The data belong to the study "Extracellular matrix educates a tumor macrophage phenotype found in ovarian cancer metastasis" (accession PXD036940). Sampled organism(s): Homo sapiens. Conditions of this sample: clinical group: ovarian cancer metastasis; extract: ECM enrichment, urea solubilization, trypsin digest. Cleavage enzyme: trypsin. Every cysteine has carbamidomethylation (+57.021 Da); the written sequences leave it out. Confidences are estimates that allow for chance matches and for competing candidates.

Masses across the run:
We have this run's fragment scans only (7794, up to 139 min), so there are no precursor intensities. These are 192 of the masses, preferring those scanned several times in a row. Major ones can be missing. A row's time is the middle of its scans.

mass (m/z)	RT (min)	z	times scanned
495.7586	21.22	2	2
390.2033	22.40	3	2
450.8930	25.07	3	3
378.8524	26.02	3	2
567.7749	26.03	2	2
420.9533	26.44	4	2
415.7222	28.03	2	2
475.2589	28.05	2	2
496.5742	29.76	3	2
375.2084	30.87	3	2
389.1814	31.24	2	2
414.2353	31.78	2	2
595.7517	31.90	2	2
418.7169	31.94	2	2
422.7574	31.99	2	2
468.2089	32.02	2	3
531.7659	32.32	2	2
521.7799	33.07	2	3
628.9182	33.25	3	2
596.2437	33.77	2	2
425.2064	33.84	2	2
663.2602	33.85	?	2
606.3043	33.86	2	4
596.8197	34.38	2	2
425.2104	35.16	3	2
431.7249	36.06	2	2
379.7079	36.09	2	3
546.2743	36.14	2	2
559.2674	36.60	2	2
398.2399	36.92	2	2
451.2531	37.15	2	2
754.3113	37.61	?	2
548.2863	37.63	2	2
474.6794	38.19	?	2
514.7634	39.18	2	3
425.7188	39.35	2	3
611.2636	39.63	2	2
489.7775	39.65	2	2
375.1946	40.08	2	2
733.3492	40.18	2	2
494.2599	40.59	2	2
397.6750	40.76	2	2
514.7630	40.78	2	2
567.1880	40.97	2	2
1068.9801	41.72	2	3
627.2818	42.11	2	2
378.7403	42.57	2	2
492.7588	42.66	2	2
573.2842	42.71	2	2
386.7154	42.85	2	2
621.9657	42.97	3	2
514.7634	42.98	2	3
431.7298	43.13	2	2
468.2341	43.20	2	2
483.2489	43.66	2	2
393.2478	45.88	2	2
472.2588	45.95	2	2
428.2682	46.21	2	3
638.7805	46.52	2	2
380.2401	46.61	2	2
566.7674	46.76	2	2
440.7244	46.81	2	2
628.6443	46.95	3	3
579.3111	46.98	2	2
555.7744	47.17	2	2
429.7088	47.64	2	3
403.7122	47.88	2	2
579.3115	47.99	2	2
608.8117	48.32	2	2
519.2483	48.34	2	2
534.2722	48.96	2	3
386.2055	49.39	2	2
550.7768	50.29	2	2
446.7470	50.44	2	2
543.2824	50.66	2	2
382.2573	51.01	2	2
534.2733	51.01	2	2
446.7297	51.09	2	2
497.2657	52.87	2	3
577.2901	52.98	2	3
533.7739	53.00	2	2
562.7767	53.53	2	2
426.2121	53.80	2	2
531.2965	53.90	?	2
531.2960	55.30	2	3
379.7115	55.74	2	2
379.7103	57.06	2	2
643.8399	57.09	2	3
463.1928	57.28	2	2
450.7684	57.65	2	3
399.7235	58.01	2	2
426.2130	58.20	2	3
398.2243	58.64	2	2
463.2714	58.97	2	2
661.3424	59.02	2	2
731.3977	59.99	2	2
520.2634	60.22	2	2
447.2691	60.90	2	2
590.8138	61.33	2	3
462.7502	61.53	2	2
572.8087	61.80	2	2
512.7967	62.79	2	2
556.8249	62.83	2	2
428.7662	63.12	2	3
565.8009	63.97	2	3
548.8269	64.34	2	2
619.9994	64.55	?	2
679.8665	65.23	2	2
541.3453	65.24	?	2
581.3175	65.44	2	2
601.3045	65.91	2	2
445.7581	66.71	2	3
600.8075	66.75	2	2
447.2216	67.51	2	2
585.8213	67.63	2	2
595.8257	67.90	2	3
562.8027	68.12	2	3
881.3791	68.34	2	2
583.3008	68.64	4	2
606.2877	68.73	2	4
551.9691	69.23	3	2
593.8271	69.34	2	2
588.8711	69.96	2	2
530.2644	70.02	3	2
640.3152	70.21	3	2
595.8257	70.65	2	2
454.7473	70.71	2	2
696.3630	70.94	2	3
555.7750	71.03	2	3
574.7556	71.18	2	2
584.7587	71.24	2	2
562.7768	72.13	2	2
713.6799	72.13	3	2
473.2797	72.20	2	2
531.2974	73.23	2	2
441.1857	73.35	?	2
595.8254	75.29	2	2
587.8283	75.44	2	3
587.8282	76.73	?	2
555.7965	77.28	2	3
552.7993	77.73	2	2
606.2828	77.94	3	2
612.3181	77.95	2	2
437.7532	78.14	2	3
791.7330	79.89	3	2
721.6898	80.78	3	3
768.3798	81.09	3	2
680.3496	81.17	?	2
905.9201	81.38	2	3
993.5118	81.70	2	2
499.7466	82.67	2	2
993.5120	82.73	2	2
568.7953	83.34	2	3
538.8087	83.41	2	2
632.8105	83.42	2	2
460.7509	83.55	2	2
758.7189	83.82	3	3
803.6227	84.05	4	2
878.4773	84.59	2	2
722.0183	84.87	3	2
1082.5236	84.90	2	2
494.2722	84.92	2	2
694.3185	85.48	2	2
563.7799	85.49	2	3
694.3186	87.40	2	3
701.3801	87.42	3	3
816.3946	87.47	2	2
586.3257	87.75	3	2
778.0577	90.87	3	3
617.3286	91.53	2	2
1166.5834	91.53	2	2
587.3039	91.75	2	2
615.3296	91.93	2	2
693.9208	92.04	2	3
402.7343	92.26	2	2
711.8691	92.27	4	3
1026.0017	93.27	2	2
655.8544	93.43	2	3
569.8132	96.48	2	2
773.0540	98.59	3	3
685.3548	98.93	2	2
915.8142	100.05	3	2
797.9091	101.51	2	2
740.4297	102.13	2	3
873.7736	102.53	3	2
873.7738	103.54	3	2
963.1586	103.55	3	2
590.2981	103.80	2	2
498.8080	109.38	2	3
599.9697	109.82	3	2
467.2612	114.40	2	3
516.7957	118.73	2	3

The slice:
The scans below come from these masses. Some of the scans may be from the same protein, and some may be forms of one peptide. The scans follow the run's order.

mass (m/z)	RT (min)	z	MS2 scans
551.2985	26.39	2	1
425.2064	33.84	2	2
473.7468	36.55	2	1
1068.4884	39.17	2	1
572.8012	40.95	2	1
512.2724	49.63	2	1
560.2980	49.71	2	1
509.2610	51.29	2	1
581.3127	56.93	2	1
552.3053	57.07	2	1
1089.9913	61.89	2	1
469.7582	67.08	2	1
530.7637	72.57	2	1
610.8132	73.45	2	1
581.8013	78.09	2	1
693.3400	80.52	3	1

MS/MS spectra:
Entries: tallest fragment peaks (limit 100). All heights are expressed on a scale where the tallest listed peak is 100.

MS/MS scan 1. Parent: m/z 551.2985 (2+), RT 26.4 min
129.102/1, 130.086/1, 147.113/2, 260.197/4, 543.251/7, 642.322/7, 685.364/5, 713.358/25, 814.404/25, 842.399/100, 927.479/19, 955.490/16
First choice: REQEVAELK - 99%
Peak labels: y1 +K at 147.113 | y2 +L at 260.197 | b4 at 543.251 | b5 +V at 642.322 | b6 +A at 713.358 | b7 +E at 842.399 | b8 +L at 955.490 | y1-H2O at 129.102 | y1-NH3 at 130.086 | y8-H2O at 927.479 | a6 at 685.364 | a7 at 814.404

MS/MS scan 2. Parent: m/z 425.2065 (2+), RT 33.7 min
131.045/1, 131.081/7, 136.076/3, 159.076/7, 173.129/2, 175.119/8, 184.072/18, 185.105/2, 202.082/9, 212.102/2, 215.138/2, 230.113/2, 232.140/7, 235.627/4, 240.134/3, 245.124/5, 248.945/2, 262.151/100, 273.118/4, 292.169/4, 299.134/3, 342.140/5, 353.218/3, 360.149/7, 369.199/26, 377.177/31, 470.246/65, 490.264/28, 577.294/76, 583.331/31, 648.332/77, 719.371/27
First choice: (carb)-SATGSEVR - 90%
Peak labels: y1 +R at 175.119 | y4 +SEV at 490.264 | y6 +TG at 648.332 | y7 +A at 719.371 | b1 +(carb)-S at 131.045 | b2 +A at 202.082 | b4 +TG at 360.149 | b2-H2O at 184.072 | b4-H2O at 342.140 | internal-ATG-H2O at 212.102 | internal-ATG at 230.113

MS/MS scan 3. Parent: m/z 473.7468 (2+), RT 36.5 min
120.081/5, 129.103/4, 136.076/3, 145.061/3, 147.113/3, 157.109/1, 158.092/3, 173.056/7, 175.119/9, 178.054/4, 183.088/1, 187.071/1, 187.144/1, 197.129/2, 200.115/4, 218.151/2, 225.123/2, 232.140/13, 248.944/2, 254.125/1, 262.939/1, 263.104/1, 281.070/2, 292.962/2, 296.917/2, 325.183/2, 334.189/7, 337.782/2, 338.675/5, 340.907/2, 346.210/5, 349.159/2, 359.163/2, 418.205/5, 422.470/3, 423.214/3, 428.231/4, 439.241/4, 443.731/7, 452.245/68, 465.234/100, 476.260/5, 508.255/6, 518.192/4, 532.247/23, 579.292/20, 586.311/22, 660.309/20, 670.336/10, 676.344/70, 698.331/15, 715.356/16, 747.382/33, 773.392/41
First choice: (carb)-RAPAFEGR - 85%
Peak labels: y1 +R at 175.119 | y2 +G at 232.140 | y4 +FE at 508.255 | y5 +A at 579.292 | y6 +P at 676.344 | y6++ at 338.675 | y7 +A at 747.382 | b1 +(carb)-R at 200.115 | b4 +APA at 439.241 | b5 +F at 586.311 | b6 +E at 715.356 | y1-H2O at 157.109 | y1-NH3 at 158.092 | b2-NH3 at 254.125 | b6-NH3 at 698.331 | parent-NH3++ at 465.234 | internal-EG at 187.071 | imm. F at 120.081

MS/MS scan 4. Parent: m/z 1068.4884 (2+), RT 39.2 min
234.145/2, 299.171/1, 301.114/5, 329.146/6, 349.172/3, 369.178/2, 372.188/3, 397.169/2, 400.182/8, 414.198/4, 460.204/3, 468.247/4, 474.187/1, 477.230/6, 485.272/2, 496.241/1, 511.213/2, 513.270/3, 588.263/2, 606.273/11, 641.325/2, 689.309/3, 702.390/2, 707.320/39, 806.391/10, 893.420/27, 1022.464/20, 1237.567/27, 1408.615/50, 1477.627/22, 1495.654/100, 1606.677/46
First choice: VDNALQSGNSQESVTEQDSK - 99%
Peak labels: y2 +SK at 234.145 | y3 +D at 349.172 | y4 +Q at 477.230 | y5 +E at 606.273 | y6 +T at 707.320 | y7 +V at 806.391 | y8 +S at 893.420 | y9 +E at 1022.464 | y13 at 1408.615 | y14 +S at 1495.654 | b3 +VDN at 329.146 | b4 +A at 400.182 | b5 +L at 513.270 | b6 +Q at 641.325 | y4-NH3 at 460.204 | y5-H2O at 588.263 | y6-H2O at 689.309 | y14-H2O at 1477.627 | y15-NH3 at 1606.677 | b5-NH3 at 496.241 | a4 at 372.188 | a5 at 485.272 | internal-NAL at 299.171 | internal-DNA at 301.114 | internal-DNAL at 414.198

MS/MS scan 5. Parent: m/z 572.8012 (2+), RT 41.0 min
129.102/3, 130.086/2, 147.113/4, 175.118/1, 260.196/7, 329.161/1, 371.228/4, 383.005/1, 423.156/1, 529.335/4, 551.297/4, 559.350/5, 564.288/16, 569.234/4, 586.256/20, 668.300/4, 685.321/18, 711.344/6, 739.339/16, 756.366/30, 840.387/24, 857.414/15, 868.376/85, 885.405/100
Relative to scan 1, this peptide measures about 43.01 Da heavier. The peaks in common include that scan's y1 and y2. Shifted by that mass: that scan's b4 to 586.256, b5 to 685.321, b6 to 756.366, b7 to 885.405.
First choice: (carb)-REQEVAELK - 85%
Peak labels: y1 +K at 147.113 | y2 +L at 260.196 | y5 +VAE at 559.350 | b2 +(carb)-RE at 329.161 | b4 +QE at 586.256 | b5 +V at 685.321 | b6 +A at 756.366 | b7 +E at 885.405 | y1-H2O at 129.102 | y1-NH3 at 130.086 | y3-H2O at 371.228 | b4-NH3 at 569.234 | b5-NH3 at 668.300 | b6-NH3 at 739.339 | b7-NH3 at 868.376 | a7 at 857.414 | parent-NH3++ at 564.288

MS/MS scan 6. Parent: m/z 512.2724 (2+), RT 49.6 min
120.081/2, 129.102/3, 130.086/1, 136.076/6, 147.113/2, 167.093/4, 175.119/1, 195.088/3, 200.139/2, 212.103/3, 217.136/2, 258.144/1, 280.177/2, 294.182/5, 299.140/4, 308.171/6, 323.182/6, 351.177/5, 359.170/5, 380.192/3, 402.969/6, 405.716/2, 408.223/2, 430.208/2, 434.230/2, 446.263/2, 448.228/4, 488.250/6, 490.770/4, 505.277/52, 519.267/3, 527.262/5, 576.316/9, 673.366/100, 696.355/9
First choice: (carb)-IGHPAPNFK - 85%
Peak labels: y1 +K at 147.113 | y2 +F at 294.182 | y3 +N at 408.223 | y4 +P at 505.277 | y5 +A at 576.316 | y6 +P at 673.366 | y7++ +H at 405.716 | y8++ +G at 434.230 | b3 +(carb)-IGH at 351.177 | b4 +P at 448.228 | b5 +A at 519.267 | y1-NH3 at 130.086 | y4-NH3 at 488.250 | a1 at 129.102 | a3 at 323.182 | internal-GH-CO at 167.093 | internal-GH at 195.088 | internal-PN at 212.103 | internal-PNF at 359.170 | internal-PAPN at 380.192 | internal-APNF at 430.208 | internal-PAPNF at 527.262 | imm. F at 120.081

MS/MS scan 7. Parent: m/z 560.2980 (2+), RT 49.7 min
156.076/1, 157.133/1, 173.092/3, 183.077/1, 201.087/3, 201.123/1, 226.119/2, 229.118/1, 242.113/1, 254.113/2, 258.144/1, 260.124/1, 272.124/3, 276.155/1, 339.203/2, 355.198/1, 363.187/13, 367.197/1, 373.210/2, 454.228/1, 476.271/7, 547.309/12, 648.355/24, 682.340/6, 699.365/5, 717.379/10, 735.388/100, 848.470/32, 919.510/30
First choice: EAALSTALSEK - 99%
Peak labels: y2 +EK at 276.155 | y3 +S at 363.187 | y4 +L at 476.271 | y5 +A at 547.309 | y6 +T at 648.355 | y7 +S at 735.388 | y8 +L at 848.470 | y9 +A at 919.510 | b2 +EA at 201.087 | b3 +A at 272.124 | y2-H2O at 258.144 | y7-H2O at 717.379 | b2-H2O at 183.077 | b3-H2O at 254.113 | b4-H2O at 367.197 | b5-H2O at 454.228 | a2 at 173.092 | internal-LS at 201.123 | internal-STA-H2O at 242.113 | internal-STA at 260.124 | internal-ALST at 373.210

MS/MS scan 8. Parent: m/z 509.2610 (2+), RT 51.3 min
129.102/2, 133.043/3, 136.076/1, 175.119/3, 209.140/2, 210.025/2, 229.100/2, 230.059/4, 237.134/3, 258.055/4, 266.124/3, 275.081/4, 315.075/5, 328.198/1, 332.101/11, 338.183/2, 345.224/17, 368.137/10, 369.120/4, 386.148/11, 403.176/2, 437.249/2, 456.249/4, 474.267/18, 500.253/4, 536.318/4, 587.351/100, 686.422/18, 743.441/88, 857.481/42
First choice: CNGVLEGIR - 99%
Peak labels: y1 +R at 175.119 | y3 +GI at 345.224 | y4 +E at 474.267 | y5 +L at 587.351 | y6 +V at 686.422 | y7 +G at 743.441 | y8 +N at 857.481 | b2 +CN at 275.081 | b3 +G at 332.101 | y3-NH3 at 328.198 | b2-NH3 at 258.055 | b3-NH3 at 315.075 | a1 at 133.043 | parent-H2O++ at 500.253

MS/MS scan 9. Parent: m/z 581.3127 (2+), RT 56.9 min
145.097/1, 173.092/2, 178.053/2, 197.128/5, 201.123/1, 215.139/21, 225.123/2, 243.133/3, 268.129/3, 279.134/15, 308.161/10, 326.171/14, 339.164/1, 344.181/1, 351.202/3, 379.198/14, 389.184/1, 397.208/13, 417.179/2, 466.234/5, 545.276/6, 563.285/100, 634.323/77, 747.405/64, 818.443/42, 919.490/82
First choice: EITALAPSTMK - 99%
Peak labels: y3 +TMK at 379.198 | y4 +S at 466.234 | y5 +P at 563.285 | y6 +A at 634.323 | y7 +L at 747.405 | y8 +A at 818.443 | y9 +T at 919.490 | b2 +EI at 243.133 | b3 +T at 344.181 | y5-H2O at 545.276 | b2-H2O at 225.123 | b3-H2O at 326.171 | b4-H2O at 397.208 | a2 at 215.139 | internal-TA-CO at 145.097 | internal-TA at 173.092 | internal-PSTM at 417.179

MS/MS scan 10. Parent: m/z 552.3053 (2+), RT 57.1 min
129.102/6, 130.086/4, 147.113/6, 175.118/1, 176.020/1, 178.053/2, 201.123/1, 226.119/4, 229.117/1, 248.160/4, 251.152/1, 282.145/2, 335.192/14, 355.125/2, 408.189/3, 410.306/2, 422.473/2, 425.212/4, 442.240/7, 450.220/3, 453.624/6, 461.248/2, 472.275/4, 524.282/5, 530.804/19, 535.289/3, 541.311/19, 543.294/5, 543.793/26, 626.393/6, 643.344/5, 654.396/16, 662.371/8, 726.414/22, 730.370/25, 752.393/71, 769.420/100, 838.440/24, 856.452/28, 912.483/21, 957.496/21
First choice: (carb)-RLEVLDSTK - 85%
Peak labels: y1 +K at 147.113 | y2 +T at 248.160 | y3 +S at 335.192 | y4 +D at 450.220 | y6 +VL at 662.371 | b3 +(carb)-RLE at 442.240 | b4 +V at 541.311 | b5 +L at 654.396 | b6 +D at 769.420 | b7 +S at 856.452 | b8 +T at 957.496 | y1-H2O at 129.102 | y1-NH3 at 130.086 | b3-NH3 at 425.212 | b4-NH3 at 524.282 | b6-NH3 at 752.393 | b7-H2O at 838.440 | parent-NH3++ at 543.793 | internal-EV-CO at 201.123 | internal-EV at 229.117

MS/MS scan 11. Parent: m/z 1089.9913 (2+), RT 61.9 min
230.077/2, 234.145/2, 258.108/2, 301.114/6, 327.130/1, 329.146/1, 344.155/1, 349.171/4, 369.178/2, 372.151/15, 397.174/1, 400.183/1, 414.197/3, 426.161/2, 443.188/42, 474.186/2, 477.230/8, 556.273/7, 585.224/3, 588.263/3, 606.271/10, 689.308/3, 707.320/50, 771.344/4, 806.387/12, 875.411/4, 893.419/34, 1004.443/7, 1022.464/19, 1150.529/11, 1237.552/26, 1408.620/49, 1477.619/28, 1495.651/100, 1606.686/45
Against scan 4, this peptide measures about 43.01 Da heavier. Recurring here: that scan's y4, y5, y6, y7, y8, y9, y13 and y14. Moved by the same mass: that scan's b3 to 372.151, b4 to 443.188, b5 to 556.273.
First choice: (carb)-VDNALQSGNSQESVTEQDSK - 80%
Peak labels: y2 +SK at 234.145 | y3 +D at 349.171 | y4 +Q at 477.230 | y5 +E at 606.271 | y6 +T at 707.320 | y7 +V at 806.387 | y8 +S at 893.419 | y9 +E at 1022.464 | y10 +Q at 1150.529 | y11 +S at 1237.552 | y13 +GN at 1408.620 | y14 +S at 1495.651 | b2 +(carb)-VD at 258.108 | b3 +N at 372.151 | b4 +A at 443.188 | b5 +L at 556.273 | y5-H2O at 588.263 | y6-H2O at 689.308 | y8-H2O at 875.411 | y9-H2O at 1004.443 | y15-NH3 at 1606.686 | b4-NH3 at 426.161 | a3 at 344.155 | internal-DN at 230.077 | internal-DNA at 301.114 | internal-DNAL at 414.197 | internal-TEQD at 474.186

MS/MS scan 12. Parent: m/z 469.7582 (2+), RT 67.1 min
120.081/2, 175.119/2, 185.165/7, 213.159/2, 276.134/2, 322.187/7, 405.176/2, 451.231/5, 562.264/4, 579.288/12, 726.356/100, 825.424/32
First choice: IVFQEFR - 99%
Peak labels: y1 +R at 175.119 | y2 +F at 322.187 | y3 +E at 451.231 | y4 +Q at 579.288 | y5 +F at 726.356 | y6 +V at 825.424 | b2 +IV at 213.159 | y4-NH3 at 562.264 | a2 at 185.165 | internal-FQ at 276.134 | internal-FQE at 405.176 | imm. F at 120.081

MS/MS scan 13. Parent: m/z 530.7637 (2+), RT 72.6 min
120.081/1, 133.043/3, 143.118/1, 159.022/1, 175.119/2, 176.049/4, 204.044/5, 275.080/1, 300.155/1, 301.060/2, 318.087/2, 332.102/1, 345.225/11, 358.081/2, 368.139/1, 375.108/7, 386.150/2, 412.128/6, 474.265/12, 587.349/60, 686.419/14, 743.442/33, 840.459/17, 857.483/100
Relative to scan 8, this peptide measures about 43.01 Da heavier. Shared peaks include that scan's y1, y3, y4, y5, y6, y7 and y8. Moved by the same mass: that scan's b2 to 318.087, b3 to 375.108.
First choice: (carb)-CNGVLEGIR - 90%
Peak labels: y1 +R at 175.119 | y3 +GI at 345.225 | y4 +E at 474.265 | y5 +L at 587.349 | y6 +V at 686.419 | y7 +G at 743.442 | y8 +N at 857.483 | b1 +(carb)-C at 204.044 | b2 +N at 318.087 | b3 +G at 375.108 | y8-NH3 at 840.459 | b2-NH3 at 301.060 | b3-NH3 at 358.081 | a1 at 176.049 | internal-LEG at 300.155 | imm. C(cam) at 133.043

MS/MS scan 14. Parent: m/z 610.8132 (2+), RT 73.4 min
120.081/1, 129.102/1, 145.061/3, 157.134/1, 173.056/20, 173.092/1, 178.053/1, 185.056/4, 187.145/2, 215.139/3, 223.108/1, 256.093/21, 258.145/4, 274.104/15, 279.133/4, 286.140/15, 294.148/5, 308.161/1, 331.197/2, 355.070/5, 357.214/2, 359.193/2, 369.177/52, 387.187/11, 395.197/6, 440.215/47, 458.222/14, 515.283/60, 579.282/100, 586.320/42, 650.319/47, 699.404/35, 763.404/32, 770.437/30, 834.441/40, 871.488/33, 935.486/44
First choice: (carb)-EITALAPSTM(ox)K - 90%
Peak labels: y2 +M(ox)K at 294.148 | y3 +T at 395.197 | y5 +PS at 579.282 | y6 +A at 650.319 | y7 +L at 763.404 | y8 +A at 834.441 | y9 +T at 935.486 | b1 +(carb)-E at 173.056 | b2 +I at 286.140 | b3 +T at 387.187 | b4 +A at 458.222 | y1-H2O at 129.102 | y3-CH4SO at 331.197 | y5-CH4SO at 515.283 | y6-CH4SO at 586.320 | y7-CH4SO at 699.404 | y8-CH4SO at 770.437 | y9-CH4SO at 871.488 | b3-H2O at 369.177 | b4-H2O at 440.215 | a1 at 145.061 | a2 at 258.145 | a3 at 359.193 | internal-TA at 173.092 | internal-IT-CO at 187.145 | internal-IT at 215.139 | internal-TALA at 357.214

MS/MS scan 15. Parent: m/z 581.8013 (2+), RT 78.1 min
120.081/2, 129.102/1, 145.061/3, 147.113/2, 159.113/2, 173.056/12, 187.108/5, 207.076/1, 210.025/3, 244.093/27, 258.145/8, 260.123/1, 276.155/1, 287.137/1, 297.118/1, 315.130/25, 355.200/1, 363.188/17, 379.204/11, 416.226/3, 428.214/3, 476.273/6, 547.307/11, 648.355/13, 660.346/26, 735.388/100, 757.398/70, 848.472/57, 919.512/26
Compared with scan 7, the neutral mass is about 43.01 Da heavier. Recurring here: scan 7's y2, y3, y4, y5, y6, y7, y8 and y9. Moved by the same mass: that scan's b2 to 244.093, b3 to 315.130.
First choice: (carb)-EAALSTALSEK - 90%
Peak labels: y1 +K at 147.113 | y2 +E at 276.155 | y3 +S at 363.188 | y4 +L at 476.273 | y5 +A at 547.307 | y6 +T at 648.355 | y7 +S at 735.388 | y8 +L at 848.472 | y9 +A at 919.512 | b1 +(carb)-E at 173.056 | b2 +A at 244.093 | b3 +A at 315.130 | b4 +L at 428.214 | y1-H2O at 129.102 | y2-H2O at 258.145 | y8-NH3++ at 416.226 | b3-H2O at 297.118 | a1 at 145.061 | a3 at 287.137 | internal-STA at 260.123

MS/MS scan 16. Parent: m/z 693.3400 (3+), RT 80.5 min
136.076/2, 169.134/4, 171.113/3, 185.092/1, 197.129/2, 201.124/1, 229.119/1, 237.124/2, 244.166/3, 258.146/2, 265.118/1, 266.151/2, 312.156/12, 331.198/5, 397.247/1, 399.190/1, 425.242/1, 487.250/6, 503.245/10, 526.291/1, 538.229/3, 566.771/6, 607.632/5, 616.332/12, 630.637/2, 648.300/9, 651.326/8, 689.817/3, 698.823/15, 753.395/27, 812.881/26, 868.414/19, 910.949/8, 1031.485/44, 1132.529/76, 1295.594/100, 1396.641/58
First choice: IGSPVDLTYTYDHLGDSPK - 99%
Peak labels: y2 +PK at 244.166 | y3 +S at 331.198 | y5 +GD at 503.245 | y6 +L at 616.332 | y7 +H at 753.395 | y8 +D at 868.414 | y9 +Y at 1031.485 | y10 +T at 1132.529 | y10++ at 566.771 | y11 +Y at 1295.594 | y11++ at 648.300 | y12 +T at 1396.641 | y12++ at 698.823 | y14++ +DL at 812.881 | y16++ +PV at 910.949 | y16+++ at 607.632 | b2 +IG at 171.113 | b3 +S at 258.146 | y12-H2O++ at 689.817 | internal-PV-CO at 169.134 | internal-SP at 185.092 | internal-PV at 197.129 | internal-DL-CO at 201.124 | internal-DL at 229.119 | internal-TY-CO at 237.124 | internal-TY at 265.118 | internal-PVD at 312.156 | internal-SPVD at 399.190 | internal-PVDL at 425.242 | internal-PVDLT at 526.291 | imm. Y at 136.076

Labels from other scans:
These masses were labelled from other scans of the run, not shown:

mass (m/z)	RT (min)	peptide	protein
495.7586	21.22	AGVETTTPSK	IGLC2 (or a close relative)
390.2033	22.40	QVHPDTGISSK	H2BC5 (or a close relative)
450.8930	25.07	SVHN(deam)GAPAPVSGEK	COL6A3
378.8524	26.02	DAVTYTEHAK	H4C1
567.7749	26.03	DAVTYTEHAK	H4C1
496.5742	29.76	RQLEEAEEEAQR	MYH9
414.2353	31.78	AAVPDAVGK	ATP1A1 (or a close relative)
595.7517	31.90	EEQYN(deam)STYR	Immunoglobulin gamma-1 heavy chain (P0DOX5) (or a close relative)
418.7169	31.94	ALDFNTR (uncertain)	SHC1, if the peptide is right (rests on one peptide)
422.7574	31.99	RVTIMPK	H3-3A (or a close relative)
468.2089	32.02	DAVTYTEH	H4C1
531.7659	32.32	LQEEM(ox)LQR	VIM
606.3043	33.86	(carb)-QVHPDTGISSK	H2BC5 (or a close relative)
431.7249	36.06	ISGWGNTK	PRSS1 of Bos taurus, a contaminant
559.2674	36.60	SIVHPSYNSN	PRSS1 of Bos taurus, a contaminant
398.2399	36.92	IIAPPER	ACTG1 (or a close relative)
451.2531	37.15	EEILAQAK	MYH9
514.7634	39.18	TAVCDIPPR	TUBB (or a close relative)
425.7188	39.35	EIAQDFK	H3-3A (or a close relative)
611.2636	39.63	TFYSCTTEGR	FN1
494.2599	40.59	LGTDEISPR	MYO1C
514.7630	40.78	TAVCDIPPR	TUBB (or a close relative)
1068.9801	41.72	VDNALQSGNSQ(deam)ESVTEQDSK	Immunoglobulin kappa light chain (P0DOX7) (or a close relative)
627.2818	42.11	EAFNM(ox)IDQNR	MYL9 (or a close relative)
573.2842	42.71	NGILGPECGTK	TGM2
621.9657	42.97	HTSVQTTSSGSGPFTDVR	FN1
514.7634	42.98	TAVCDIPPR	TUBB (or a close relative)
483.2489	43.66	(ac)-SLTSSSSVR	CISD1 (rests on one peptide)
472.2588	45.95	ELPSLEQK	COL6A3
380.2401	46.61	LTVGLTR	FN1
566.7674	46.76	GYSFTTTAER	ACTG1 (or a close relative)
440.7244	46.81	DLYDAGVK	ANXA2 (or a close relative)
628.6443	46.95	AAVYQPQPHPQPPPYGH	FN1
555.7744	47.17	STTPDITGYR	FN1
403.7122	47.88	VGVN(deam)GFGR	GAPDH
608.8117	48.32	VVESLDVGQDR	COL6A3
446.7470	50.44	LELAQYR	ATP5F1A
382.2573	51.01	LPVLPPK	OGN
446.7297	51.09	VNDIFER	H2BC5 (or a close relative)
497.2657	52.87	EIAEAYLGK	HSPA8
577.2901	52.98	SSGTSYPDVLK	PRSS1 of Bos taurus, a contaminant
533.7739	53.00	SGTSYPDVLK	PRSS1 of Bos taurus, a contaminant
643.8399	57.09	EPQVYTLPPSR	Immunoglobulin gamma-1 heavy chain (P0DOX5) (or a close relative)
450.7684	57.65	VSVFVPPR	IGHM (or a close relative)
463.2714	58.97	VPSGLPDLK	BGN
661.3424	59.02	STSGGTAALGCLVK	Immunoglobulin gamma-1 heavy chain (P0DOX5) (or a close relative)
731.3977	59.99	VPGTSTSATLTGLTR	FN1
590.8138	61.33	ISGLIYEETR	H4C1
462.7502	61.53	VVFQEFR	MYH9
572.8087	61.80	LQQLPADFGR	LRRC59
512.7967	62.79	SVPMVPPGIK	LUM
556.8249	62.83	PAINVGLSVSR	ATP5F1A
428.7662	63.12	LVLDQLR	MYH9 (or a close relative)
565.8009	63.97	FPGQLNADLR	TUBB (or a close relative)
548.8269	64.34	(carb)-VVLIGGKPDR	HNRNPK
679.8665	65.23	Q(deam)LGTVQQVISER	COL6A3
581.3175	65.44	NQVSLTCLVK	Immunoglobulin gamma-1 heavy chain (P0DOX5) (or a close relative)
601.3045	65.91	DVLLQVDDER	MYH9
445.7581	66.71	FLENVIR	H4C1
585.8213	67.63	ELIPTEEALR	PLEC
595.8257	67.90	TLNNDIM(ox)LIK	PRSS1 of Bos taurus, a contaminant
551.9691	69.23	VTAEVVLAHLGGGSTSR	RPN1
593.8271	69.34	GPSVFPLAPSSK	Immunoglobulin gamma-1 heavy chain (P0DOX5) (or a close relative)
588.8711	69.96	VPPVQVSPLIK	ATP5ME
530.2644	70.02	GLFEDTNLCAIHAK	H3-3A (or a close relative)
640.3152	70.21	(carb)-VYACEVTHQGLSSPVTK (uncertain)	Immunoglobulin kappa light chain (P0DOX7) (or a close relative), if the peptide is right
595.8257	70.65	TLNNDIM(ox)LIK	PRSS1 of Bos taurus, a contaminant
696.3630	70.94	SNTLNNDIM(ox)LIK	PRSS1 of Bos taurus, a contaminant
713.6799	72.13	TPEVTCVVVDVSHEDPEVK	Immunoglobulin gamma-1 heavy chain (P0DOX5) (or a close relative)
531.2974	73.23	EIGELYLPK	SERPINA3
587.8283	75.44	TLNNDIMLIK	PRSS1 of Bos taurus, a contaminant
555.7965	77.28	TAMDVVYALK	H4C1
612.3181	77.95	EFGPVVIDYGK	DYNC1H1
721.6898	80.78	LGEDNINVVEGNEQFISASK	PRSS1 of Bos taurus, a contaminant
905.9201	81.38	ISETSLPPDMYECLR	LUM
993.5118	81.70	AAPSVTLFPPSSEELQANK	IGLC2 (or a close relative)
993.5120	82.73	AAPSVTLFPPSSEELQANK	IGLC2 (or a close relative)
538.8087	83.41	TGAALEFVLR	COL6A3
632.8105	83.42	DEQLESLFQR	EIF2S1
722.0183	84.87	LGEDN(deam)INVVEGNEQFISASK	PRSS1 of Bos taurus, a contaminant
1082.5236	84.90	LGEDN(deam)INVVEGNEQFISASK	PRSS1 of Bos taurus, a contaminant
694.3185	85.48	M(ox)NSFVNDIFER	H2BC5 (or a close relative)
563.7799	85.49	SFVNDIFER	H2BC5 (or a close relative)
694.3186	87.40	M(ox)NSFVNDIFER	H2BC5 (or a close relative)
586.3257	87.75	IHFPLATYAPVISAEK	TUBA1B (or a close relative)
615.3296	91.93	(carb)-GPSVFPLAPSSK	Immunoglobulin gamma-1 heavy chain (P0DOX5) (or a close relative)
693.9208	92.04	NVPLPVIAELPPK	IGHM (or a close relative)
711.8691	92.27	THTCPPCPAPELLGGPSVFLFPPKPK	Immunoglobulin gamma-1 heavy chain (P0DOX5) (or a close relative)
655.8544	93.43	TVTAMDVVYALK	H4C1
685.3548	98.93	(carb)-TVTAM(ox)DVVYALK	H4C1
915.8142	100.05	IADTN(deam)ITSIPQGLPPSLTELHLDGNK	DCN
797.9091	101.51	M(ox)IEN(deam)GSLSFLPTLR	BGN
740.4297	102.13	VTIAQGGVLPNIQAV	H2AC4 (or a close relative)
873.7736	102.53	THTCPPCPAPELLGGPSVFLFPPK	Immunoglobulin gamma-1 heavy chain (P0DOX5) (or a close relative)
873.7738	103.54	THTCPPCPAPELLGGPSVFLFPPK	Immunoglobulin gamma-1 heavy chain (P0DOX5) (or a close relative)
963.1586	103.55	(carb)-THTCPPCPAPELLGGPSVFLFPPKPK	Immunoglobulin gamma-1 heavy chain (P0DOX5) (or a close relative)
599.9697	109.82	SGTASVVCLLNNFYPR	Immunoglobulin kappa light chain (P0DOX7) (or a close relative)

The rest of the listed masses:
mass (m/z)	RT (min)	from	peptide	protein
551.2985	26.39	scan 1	REQEVAELK	MYH10
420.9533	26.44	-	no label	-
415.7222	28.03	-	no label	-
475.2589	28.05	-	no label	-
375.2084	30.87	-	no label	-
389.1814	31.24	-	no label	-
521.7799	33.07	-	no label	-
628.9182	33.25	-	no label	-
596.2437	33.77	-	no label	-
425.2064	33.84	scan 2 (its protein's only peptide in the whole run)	(carb)-SATGSEVR	BLTP2 (rests on one peptide)
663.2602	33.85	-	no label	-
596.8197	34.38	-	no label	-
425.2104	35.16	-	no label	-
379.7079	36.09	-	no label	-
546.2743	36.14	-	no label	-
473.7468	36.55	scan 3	(carb)-RAPAFEGR	PIGR
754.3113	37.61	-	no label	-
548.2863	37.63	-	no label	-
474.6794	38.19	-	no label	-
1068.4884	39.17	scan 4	VDNALQSGNSQESVTEQDSK	Immunoglobulin kappa light chain (P0DOX7) (or a close relative)
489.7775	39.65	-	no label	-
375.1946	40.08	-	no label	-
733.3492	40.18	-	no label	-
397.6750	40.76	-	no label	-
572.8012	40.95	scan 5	(carb)-REQEVAELK	MYH10
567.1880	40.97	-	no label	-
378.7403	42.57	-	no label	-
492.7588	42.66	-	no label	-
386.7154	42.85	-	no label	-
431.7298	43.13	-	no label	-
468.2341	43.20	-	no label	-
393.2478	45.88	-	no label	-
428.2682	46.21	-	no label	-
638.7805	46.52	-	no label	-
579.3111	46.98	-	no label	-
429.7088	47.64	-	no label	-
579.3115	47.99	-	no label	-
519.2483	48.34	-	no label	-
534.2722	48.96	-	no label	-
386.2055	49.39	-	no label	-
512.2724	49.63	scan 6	(carb)-IGHPAPNFK	PRDX1
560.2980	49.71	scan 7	EAALSTALSEK	LMNA
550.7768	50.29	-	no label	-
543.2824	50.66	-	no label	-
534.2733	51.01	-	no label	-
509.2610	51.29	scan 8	CNGVLEGIR	MYH11 (or a close relative)
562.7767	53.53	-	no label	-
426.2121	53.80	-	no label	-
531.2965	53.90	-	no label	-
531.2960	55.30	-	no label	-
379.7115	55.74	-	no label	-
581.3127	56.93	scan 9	EITALAPSTMK	ACTG1 (or a close relative)
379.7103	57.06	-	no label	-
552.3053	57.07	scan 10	(carb)-RLEVLDSTK	UQCRFS1 (or a close relative)
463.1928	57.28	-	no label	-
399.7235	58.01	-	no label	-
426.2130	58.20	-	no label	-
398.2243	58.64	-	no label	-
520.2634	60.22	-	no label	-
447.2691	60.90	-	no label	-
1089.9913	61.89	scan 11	(carb)-VDNALQSGNSQESVTEQDSK (uncertain)	Immunoglobulin kappa light chain (P0DOX7) (or a close relative), if the peptide is right
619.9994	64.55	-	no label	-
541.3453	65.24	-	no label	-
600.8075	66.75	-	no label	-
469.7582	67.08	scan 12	IVFQEFR	MYH11 (or a close relative)
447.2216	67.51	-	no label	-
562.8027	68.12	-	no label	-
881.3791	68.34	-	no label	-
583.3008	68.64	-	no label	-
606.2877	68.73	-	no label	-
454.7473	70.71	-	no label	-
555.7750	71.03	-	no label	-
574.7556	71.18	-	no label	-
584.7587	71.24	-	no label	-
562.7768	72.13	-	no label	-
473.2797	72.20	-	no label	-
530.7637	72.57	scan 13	(carb)-CNGVLEGIR	MYH11 (or a close relative)
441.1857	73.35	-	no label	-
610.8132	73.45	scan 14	(carb)-EITALAPSTM(ox)K	ACTG1 (or a close relative)
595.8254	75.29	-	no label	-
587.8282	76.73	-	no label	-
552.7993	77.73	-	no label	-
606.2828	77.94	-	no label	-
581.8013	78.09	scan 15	(carb)-EAALSTALSEK	LMNA
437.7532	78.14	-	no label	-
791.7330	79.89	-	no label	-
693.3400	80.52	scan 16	IGSPVDLTYTYDHLGDSPK	NDUFS1
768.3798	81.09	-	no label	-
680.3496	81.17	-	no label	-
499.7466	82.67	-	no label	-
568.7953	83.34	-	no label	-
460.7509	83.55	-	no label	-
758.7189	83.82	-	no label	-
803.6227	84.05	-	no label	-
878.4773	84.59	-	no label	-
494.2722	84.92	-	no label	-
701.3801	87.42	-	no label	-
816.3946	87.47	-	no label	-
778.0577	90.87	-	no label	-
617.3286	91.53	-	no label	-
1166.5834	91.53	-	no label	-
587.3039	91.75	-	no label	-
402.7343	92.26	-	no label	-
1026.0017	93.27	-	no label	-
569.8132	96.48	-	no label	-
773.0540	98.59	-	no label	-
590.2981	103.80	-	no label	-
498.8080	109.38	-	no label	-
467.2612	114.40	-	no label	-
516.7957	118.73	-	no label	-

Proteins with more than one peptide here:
- Scans 8, 12 and 13: 2 peptides of Myosin-11 (MYH11, P35749). These scans cover residues 701-709 and 719-725 of its 1972 residues. Each could also come from a close relative.